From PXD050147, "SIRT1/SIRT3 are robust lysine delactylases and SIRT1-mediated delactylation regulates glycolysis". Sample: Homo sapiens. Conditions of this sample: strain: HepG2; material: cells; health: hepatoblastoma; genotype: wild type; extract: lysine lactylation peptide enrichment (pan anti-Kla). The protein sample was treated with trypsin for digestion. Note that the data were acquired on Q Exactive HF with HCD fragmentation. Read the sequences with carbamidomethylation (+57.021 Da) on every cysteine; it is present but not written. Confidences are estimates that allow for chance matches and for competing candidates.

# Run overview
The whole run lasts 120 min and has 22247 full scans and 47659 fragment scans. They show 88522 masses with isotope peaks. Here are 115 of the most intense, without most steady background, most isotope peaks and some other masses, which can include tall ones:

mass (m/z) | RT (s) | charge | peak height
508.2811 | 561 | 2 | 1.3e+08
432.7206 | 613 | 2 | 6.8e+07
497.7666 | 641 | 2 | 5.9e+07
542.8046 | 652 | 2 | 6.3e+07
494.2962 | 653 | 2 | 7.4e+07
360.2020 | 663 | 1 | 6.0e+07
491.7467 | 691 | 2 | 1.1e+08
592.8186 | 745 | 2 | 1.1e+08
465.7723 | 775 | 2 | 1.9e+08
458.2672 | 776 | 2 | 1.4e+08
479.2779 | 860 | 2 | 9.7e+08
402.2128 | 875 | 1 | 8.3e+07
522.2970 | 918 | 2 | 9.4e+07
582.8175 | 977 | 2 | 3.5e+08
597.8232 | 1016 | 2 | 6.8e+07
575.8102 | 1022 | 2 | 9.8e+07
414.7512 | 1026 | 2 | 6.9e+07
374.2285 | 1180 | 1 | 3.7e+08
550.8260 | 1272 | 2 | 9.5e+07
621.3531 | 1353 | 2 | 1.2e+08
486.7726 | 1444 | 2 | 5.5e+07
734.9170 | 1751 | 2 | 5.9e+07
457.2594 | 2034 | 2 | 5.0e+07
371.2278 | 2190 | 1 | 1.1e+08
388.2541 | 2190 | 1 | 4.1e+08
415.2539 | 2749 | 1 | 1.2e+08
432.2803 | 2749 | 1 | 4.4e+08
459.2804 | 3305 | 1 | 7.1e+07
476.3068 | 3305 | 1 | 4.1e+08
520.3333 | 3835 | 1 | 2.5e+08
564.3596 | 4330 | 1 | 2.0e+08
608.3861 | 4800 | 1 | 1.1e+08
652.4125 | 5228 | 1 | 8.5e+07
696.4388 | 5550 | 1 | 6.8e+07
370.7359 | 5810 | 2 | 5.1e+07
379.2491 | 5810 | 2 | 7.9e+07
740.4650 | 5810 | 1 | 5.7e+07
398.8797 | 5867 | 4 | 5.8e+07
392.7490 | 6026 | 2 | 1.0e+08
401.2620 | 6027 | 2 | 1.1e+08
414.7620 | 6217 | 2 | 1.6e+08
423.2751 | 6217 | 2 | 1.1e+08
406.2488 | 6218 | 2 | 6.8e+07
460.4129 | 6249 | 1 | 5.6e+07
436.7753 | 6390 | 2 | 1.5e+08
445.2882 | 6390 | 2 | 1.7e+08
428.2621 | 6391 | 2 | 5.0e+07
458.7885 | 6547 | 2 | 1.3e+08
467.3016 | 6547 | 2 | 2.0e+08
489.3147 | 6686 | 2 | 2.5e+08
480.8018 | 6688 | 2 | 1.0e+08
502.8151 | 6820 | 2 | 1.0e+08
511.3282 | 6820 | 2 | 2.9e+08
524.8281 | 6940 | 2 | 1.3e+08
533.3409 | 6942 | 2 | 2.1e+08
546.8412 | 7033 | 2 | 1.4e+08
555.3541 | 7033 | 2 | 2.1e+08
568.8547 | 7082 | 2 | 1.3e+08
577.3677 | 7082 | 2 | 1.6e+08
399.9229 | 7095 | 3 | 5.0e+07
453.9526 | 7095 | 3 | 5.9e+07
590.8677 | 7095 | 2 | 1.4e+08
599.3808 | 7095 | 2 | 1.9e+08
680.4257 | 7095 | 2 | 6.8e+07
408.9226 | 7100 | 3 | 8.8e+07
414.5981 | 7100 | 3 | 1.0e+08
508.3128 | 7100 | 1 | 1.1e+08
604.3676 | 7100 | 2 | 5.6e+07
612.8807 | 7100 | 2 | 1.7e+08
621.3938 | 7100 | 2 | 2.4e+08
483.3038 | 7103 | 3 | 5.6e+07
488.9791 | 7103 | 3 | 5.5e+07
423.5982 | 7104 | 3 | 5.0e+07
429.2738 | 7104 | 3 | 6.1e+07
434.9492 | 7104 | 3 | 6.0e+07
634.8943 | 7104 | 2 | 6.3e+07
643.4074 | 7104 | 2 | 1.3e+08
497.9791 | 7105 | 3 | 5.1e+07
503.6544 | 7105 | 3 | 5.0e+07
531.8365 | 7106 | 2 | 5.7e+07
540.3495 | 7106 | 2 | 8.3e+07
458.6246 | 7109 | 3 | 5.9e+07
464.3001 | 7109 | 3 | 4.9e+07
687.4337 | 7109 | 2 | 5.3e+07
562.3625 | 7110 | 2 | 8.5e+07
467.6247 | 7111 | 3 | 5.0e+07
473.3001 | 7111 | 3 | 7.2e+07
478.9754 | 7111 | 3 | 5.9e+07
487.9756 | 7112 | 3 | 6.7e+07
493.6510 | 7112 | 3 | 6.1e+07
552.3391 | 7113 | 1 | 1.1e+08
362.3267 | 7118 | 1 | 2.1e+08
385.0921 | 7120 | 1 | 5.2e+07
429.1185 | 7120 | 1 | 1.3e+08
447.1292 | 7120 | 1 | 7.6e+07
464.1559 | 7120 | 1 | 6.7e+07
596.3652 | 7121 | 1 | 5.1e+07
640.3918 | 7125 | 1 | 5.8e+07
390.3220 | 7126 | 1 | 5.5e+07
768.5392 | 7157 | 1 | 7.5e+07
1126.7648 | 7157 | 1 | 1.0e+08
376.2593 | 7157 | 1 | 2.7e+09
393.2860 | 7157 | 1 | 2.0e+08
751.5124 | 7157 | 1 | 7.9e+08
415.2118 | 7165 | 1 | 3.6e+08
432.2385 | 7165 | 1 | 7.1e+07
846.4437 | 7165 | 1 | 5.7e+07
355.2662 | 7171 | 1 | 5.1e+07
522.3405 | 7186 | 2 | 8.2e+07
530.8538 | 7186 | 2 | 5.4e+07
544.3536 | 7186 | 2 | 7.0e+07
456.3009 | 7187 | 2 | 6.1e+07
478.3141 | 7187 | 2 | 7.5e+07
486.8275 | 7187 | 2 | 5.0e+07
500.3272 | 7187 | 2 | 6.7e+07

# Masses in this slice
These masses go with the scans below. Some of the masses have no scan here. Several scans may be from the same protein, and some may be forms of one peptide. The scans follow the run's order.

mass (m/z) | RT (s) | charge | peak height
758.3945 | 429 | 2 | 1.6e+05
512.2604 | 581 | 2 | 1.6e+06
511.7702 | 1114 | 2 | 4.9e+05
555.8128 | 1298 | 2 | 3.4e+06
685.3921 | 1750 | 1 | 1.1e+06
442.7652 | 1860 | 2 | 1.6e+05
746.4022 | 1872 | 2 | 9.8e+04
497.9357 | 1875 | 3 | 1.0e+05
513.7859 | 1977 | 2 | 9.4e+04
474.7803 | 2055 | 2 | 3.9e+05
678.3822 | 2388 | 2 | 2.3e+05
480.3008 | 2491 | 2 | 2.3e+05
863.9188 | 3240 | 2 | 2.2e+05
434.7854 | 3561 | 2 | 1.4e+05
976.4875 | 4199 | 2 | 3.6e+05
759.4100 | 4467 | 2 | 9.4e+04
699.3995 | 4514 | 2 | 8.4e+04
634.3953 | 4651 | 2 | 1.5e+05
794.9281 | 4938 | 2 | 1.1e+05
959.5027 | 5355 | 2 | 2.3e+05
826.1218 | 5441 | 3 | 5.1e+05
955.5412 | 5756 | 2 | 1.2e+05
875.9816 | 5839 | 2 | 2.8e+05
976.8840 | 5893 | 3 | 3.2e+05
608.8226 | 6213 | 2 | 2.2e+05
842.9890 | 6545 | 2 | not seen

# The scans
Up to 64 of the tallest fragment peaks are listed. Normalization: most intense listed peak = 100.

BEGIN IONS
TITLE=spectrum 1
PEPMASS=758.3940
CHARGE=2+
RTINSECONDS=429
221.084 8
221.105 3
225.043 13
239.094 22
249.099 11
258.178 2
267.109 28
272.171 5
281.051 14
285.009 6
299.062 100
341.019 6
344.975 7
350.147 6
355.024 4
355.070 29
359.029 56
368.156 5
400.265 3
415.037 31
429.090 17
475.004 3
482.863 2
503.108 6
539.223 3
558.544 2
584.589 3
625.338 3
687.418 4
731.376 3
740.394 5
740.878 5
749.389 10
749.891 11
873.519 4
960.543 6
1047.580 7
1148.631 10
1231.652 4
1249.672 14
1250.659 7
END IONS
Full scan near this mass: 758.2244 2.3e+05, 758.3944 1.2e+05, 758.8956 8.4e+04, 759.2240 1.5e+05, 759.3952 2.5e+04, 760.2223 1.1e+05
Rank 1: EHTTSSSVSK(lac)KPR
Confidence: 80%
Ion assignments:
- 249.099: b2-H2O
- 267.109: b2
- 272.171: y2
- 350.147: b3-H2O
- 368.156: b3
- 400.265: y3
- 625.338: y11(2+)
- 687.418: y5
- 749.389: prec-H2O(2+)
- 749.891: prec-NH3(2+)
- 873.519: y7
- 960.543: y8
- 1047.580: y9
- 1148.631: y10
- 1231.652: y11-H2O
- 1249.672: y11

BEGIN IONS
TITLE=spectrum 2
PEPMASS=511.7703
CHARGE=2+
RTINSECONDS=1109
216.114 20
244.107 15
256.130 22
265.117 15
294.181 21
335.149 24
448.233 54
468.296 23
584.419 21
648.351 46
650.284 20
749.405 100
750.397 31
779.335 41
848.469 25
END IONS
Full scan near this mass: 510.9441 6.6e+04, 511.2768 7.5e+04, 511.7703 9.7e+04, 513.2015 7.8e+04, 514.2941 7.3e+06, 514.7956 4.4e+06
Rank 1: SSVTK(lac)ICR
Confidence: 90%
Ion assignments:
- 256.130: b3-H2O
- 335.149: y2
- 448.233: y3
- 648.351: y4
- 749.405: y5
- 848.469: y6

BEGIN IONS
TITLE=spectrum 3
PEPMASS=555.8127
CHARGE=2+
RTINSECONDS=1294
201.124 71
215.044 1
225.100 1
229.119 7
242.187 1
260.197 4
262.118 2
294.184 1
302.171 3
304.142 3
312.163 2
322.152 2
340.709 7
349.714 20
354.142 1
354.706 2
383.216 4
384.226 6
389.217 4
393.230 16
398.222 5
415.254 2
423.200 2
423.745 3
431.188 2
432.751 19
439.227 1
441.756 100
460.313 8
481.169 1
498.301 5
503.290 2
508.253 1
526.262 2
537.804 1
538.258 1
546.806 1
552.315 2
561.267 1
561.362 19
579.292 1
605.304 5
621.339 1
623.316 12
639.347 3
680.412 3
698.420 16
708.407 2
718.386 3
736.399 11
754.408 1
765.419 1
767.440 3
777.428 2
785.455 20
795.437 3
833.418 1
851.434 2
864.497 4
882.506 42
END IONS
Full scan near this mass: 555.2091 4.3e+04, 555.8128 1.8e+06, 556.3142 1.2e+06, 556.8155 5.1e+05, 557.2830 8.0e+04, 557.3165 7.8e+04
Rank 1: DLPSHTK(lac)IK
Confidence: 75%
Ion assignments:
- 201.124: a2
- 225.100: int SH
- 229.119: b2
- 242.187: y2-H2O
- 260.197: y2
- 302.171: int TK(lac)
- 304.142: int PSH-H2O
- 322.152: int PSH
- 340.709: y5-H2O(2+)
- 349.714: y5(2+)
- 384.226: y6-H2O(2+)
- 393.230: y6(2+)
- 415.254: int TK(lac)I
- 423.200: int PSHT
- 432.751: y7-H2O(2+)
- 441.756: y7(2+)
- 460.313: y3
- 498.301: y8(2+)
- 526.262: int SHTK(lac)
- 546.806: prec-H2O(2+)
- 552.315: int HTK(lac)I
- 561.362: y4
- 623.316: int PSHTK(lac)
- 680.412: y5-H2O
- 698.420: y5
- 736.399: int PSHTK(lac)I
- 767.440: y6-H2O
- 785.455: y6
- 833.418: b7-H2O
- 851.434: b7
- 864.497: y7-H2O
- 882.506: y7

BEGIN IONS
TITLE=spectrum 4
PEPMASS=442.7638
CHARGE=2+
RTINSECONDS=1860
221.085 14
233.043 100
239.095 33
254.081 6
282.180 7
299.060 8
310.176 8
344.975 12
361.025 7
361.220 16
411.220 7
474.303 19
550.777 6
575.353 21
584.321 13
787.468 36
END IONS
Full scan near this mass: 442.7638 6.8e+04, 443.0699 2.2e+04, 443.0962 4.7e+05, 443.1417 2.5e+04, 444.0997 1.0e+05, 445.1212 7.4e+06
Rank 1: (ac)-PK(ac)TISVR
Confidence: 98%
Ion assignments:
- 282.180: a2
- 310.176: b2
- 361.220: y3
- 411.220: b3
- 474.303: y4
- 575.353: y5

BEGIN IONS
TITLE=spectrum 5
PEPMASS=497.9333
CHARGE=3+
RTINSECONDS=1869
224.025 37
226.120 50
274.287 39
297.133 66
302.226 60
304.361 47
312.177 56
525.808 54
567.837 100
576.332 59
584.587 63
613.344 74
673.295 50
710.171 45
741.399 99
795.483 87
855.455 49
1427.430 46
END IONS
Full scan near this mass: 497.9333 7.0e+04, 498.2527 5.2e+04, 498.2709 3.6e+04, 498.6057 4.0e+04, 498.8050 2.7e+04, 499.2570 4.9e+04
Rank 1: DPQTPVLQTK(lac)HR
Confidence: 40%
Ion assignments:
- 312.177: y2
- 525.808: y8(2+)
- 576.332: y9(2+)
- 613.344: y4
- 741.399: y5

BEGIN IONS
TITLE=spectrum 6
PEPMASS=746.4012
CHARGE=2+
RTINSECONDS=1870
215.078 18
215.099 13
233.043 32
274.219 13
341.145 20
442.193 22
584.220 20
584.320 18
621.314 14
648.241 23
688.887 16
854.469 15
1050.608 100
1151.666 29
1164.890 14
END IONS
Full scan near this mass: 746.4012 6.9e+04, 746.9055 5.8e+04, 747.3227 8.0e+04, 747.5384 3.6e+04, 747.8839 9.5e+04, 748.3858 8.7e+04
Rank 1: DPQTPVLQTK(lac)HR
Confidence: 35%
Ion assignments:
- 341.145: b3
- 442.193: b4
- 688.887: y11(2+)
- 1050.608: y8

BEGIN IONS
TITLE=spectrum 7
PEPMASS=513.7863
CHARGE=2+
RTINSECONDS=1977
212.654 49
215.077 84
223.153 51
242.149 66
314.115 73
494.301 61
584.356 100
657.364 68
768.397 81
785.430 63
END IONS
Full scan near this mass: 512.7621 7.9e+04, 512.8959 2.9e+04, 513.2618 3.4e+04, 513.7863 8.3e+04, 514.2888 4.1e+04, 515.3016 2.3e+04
Rank 1: LQQYK(lac)FK
Confidence: 70%
Other candidates: LQQYKFK(lac) (15%)
The doubt is over which residue is modified.
Ion assignments for the leading candidate:
- 242.149: b2
- 494.301: y3
- 657.364: y4
- 768.397: y5-NH3
- 785.430: y5

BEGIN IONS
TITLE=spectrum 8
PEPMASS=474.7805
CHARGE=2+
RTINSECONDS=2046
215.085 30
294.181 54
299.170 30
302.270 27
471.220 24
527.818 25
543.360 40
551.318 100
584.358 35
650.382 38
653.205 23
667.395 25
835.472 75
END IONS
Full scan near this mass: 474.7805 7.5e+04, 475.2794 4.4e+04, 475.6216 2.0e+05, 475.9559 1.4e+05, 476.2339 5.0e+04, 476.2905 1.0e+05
Rank 1: IGQVGK(lac)FK
Confidence: 90%
Ion assignments:
- 294.181: y2
- 299.170: b3
- 551.318: y4
- 650.382: y5
- 835.472: y7

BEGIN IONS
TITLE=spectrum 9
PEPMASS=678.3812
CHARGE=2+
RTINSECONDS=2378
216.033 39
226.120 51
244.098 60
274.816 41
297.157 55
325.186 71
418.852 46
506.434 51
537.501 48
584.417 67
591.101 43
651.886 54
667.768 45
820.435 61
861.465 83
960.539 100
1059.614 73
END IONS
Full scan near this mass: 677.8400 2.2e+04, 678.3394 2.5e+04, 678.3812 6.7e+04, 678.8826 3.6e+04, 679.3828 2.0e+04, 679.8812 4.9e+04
Rank 1: APQVVAEAAK(lac)TAK
Confidence: 25%
Other candidates: APQVVAEAAKTAK(lac) (15%)
The doubt is over which residue is modified.
Ion assignments for the leading candidate:
- 297.157: b3
- 325.186: int PQV
- 820.435: b9-NH3
- 861.465: y8
- 960.539: y9
- 1059.614: y10

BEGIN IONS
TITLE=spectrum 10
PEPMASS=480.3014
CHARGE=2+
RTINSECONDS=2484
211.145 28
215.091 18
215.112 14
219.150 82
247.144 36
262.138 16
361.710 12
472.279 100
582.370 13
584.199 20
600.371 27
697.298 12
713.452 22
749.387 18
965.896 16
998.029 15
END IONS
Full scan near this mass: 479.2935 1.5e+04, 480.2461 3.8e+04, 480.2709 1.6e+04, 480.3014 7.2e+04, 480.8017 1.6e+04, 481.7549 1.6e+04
Rank 1: FVIKPIDK
Confidence: 98%
Ion assignments:
- 211.145: int PI
- 219.150: a2
- 247.144: b2
- 262.138: y2
- 472.279: y4
- 582.370: y5-H2O
- 600.371: y5
- 713.452: y6

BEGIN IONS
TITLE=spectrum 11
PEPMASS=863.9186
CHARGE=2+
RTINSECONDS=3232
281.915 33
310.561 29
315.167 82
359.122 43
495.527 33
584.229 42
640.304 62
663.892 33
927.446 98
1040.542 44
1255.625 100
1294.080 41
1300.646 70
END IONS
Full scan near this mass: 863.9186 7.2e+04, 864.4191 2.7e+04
Rank 1: GEGDLSQLSK(lac)QYSSR
Confidence: 40%
Ion assignments:
- 359.122: b4
- 640.304: y5
- 927.446: y7
- 1040.542: y8
- 1255.625: y10

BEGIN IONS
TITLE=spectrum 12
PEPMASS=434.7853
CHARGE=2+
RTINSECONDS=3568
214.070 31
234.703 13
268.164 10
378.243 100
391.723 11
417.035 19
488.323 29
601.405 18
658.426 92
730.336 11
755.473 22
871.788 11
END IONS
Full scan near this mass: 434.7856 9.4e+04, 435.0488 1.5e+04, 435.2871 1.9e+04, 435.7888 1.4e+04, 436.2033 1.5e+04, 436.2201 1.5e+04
Rank 1: LPGLLK(lac)R
Confidence: 75%
Ion assignments:
- 268.164: b3
- 378.243: y6(2+)
- 488.323: y3
- 601.405: y4
- 658.426: y5
- 755.473: y6

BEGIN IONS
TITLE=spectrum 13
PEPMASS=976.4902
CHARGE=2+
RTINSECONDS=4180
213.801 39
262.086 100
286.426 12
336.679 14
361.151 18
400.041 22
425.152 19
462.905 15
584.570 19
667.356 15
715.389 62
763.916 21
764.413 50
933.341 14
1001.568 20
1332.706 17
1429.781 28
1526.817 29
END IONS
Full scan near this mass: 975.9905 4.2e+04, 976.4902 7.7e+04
Rank 1: NM(ox)YPPPSFPTNK(lac)AATVK with an M+1 precursor
Confidence: 35%
Other candidates: NM(ox)YPPPSFPTNKAATVK(lac) with an M+1 precursor (5%)
The doubt is over which residue is modified.
Ion assignments for the leading candidate:
- 262.086: b2
- 361.151: b3-CH4SO
- 425.152: b3
- 715.389: y13(2+)
- 763.916: y14(2+)
- 764.413: y14(2+) M+1
- 1001.568: y9
- 1332.706: y12
- 1429.781: y13
- 1526.817: y14

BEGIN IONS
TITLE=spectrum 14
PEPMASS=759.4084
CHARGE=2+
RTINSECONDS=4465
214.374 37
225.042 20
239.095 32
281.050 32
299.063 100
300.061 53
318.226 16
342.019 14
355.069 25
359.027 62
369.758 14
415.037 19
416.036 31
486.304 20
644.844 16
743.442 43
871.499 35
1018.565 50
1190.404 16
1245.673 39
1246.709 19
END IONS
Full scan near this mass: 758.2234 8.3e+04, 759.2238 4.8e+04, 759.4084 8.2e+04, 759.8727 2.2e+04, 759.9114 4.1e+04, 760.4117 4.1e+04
Rank 1: NGTGGLFQGK(lac)TPLR
Confidence: 40%
Ion assignments:
- 486.304: y4
- 743.442: y6
- 871.499: y7
- 1018.565: y8

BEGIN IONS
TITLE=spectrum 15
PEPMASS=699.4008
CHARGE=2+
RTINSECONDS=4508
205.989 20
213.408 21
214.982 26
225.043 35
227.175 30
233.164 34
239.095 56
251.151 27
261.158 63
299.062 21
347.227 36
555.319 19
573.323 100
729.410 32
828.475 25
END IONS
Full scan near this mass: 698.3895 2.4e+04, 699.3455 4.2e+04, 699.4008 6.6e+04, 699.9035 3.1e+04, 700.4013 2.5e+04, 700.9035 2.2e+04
Rank 1: ILEDVVGVPEK(lac)K
Confidence: 35%
Ion assignments:
- 227.175: b2
- 347.227: y2
- 555.319: y4-H2O
- 573.323: y4
- 729.410: y6
- 828.475: y7

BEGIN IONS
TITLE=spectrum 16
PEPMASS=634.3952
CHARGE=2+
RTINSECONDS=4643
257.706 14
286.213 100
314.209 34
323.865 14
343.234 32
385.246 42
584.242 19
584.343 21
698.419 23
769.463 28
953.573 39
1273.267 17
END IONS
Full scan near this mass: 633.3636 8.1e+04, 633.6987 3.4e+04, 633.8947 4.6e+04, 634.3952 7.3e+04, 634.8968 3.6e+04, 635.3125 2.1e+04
Rank 1: K(lac)LALAGIGQPVK with an M+1 precursor
Confidence: 40%
Ion assignments:
- 286.213: a2
- 314.209: b2
- 343.234: y3
- 385.246: b3
- 698.419: y7
- 769.463: y8
- 953.573: y10

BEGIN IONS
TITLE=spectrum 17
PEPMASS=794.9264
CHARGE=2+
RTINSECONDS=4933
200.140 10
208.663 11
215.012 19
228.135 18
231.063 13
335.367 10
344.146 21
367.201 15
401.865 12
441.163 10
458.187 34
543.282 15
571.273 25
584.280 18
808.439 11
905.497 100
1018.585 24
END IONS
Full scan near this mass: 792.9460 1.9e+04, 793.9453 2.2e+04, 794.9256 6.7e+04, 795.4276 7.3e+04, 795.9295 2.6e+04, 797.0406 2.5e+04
Rank 1: DDINLLPSK(lac)SSVTK
Confidence: 35%
Ion assignments:
- 200.140: int IN-CO
- 228.135: int IN
- 231.063: b2
- 344.146: b3
- 441.163: b4-NH3
- 458.187: b4
- 571.273: b5
- 808.439: y7
- 905.497: y8
- 1018.585: y9

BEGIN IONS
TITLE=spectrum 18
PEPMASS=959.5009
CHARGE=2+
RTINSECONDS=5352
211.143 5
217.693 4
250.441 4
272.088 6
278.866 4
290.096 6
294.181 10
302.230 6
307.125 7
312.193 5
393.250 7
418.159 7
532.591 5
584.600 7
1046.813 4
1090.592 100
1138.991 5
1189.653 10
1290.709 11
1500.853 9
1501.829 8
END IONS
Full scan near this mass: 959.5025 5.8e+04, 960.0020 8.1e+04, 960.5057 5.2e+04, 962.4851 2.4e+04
Rank 1: SSDQPLTVPVSPK(lac)FSTR
Confidence: 35%
Ion assignments:
- 211.143: int PL
- 272.088: b3-H2O
- 290.096: b3
- 294.181: int PLT-H2O
- 312.193: int PLT
- 418.159: b4
- 1090.592: y9
- 1189.653: y10
- 1290.709: y11
- 1500.853: y13

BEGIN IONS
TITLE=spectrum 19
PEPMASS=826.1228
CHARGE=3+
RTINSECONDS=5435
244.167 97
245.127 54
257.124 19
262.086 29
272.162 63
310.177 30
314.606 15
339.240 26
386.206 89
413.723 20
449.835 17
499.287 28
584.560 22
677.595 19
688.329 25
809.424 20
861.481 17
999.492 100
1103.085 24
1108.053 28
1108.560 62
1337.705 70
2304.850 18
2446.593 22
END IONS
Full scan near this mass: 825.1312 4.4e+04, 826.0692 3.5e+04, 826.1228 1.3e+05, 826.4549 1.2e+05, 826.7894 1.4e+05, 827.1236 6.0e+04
Rank 1: K(lac)ANLQQAIVTPLKPVDNTYYK
Confidence: 40%
Ion assignments:
- 244.167: a2
- 257.124: int QQ
- 272.162: b2
- 310.177: y2
- 339.240: int PLK
- 386.206: b3
- 413.723: b7(2+)
- 499.287: b4
- 688.329: y5
- 809.424: b7-NH3
- 861.481: y15(2+)
- 999.492: y8
- 1103.085: y19(2+)
- 1337.705: y11

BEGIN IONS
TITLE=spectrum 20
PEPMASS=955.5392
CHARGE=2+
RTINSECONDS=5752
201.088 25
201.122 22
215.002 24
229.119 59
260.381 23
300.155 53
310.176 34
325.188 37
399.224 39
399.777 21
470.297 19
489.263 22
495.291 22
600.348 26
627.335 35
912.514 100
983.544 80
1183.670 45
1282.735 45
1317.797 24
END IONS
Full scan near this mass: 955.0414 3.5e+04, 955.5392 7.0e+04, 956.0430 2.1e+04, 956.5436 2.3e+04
Rank 1: EVVAEVVK(lac)APQVVAEAAK with an M+1 precursor
Confidence: 40%
Ion assignments:
- 201.088: int AE
- 201.122: a2
- 229.119: b2
- 300.155: int VAE
- 310.176: b3-H2O
- 325.188: int PQV
- 399.224: b4
- 470.297: int VVK(lac)A
- 489.263: y5
- 495.291: int PQVVA
- 627.335: b6
- 912.514: y9
- 983.544: y10
- 1183.670: y11
- 1282.735: y12

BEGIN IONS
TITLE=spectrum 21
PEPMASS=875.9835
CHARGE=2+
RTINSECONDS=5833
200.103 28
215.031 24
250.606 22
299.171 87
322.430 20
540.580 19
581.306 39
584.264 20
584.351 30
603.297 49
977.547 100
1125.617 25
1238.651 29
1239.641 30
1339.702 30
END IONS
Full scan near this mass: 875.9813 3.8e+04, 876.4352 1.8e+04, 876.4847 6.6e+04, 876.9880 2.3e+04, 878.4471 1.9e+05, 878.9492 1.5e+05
Rank 1: VAQLTNFPK(lac)VATSFR
Confidence: 40%
Ion assignments:
- 200.103: int AQ
- 299.171: b3
- 581.306: y5
- 977.547: y8
- 1238.651: y10
- 1339.702: y11

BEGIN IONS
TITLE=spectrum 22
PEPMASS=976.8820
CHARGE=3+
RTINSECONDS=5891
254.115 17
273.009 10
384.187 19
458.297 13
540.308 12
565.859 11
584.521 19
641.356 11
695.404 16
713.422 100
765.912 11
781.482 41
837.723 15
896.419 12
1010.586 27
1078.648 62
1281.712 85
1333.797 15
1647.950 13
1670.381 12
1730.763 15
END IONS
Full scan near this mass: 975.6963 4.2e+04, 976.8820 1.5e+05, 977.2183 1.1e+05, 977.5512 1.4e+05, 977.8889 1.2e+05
Rank 1: K(lac)PKIEIPVTPTGQSVPSSPSIPGTPTLK
Confidence: 20%
Other candidates: KPK(lac)IEIPVTPTGQSVPSSPSIPGTPTLK (15%)
The doubt is over which residue is modified.
Ion assignments for the leading candidate:
- 384.187: int PTGQ
- 458.297: y4
- 540.308: y11-H2O(2+)
- 641.356: y13(2+)
- 695.404: y7-H2O
- 713.422: y7
- 781.482: b6
- 1010.586: y10
- 1078.648: b9
- 1281.712: y13
- 1333.797: b12
- 1647.950: b15

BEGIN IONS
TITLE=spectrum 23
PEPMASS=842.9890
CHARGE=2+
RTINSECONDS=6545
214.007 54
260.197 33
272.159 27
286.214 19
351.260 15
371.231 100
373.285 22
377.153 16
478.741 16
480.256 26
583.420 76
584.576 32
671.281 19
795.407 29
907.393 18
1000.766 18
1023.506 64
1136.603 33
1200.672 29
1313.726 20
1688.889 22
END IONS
Rank 1: VAK(lac)LDTSQWPLLLK with an M+1 precursor
Confidence: 40%
Ion assignments:
- 260.197: y2
- 371.231: b3
- 373.285: y3
- 583.420: y5
- 1200.672: y10
- 1313.726: y11

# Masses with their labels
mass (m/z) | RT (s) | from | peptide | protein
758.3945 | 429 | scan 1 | EHTTSSSVSK(lac)KPR (uncertain) | CWC15, if the peptide is right
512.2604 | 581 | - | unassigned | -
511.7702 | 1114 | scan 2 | SSVTK(lac)ICR | TPX2
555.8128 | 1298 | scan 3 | DLPSHTK(lac)IK (uncertain) | CWC15, if the peptide is right
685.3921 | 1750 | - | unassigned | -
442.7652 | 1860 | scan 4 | (ac)-PK(ac)TISVR | MSN
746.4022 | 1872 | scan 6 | DPQTPVLQTK(lac)HR (only a guess) | TPX2, if the peptide is right
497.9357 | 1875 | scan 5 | DPQTPVLQTK(lac)HR (only a guess) | TPX2, if the peptide is right
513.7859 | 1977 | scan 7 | LQQYK(lac)FK (site uncertain) | TPX2
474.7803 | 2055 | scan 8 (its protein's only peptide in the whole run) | IGQVGK(lac)FK | FSAF1 (rests on one peptide)
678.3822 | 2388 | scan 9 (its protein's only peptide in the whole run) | APQVVAEAAK(lac)TAK (only a guess) | DKC1, if the peptide is right (rests on one peptide)
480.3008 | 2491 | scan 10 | FVIKPIDK | MSN (or a close relative)
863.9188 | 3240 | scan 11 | GEGDLSQLSK(lac)QYSSR (only a guess) | CWC15, if the peptide is right
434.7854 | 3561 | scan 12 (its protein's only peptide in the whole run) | LPGLLK(lac)R (uncertain) | ABCF3, if the peptide is right (rests on one peptide)
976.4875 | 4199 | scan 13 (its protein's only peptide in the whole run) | NM(ox)YPPPSFPTNK(lac)AATVK with an M+1 precursor (only a guess) | POGZ, if the peptide is right (rests on one peptide)
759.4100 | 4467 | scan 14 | NGTGGLFQGK(lac)TPLR (only a guess) | TPX2, if the peptide is right
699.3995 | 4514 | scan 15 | ILEDVVGVPEK(lac)K (only a guess) | TPX2, if the peptide is right
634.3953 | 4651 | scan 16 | K(lac)LALAGIGQPVK with an M+1 precursor (only a guess) | TPX2, if the peptide is right
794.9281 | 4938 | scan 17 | DDINLLPSK(lac)SSVTK (only a guess) | TPX2, if the peptide is right
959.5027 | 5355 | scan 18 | SSDQPLTVPVSPK(lac)FSTR (only a guess) | TPX2, if the peptide is right
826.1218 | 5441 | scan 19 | K(lac)ANLQQAIVTPLKPVDNTYYK (only a guess) | TPX2, if the peptide is right
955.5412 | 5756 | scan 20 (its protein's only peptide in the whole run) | EVVAEVVK(lac)APQVVAEAAK with an M+1 precursor (only a guess) | DKC1, if the peptide is right (rests on one peptide)
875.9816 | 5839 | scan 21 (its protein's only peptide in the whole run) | VAQLTNFPK(lac)VATSFR (only a guess) | POGZ, if the peptide is right (rests on one peptide)
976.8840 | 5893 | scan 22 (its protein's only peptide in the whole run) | K(lac)PKIEIPVTPTGQSVPSSPSIPGTPTLK (only a guess) | PCIF1, if the peptide is right (rests on one peptide)
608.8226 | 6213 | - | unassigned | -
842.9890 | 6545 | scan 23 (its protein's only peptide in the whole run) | VAK(lac)LDTSQWPLLLK with an M+1 precursor (only a guess) | DKC1, if the peptide is right (rests on one peptide)

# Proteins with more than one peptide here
- Scans 2 and 7: 2 peptides of Targeting protein for Xklp2 (TPX2, Q9ULW0). These scans cover residues 358-365 and 397-403 of its 747 residues. Scans 5, 6, 14, 15, 16, 17, 18 and 19 may belong here too.
- Scans 4 and 10: 2 peptides of Moesin (MSN, P26038). These scans cover residues 2-8 and 255-262 of its 577 residues. 1 of the peptides could also come from a close relative.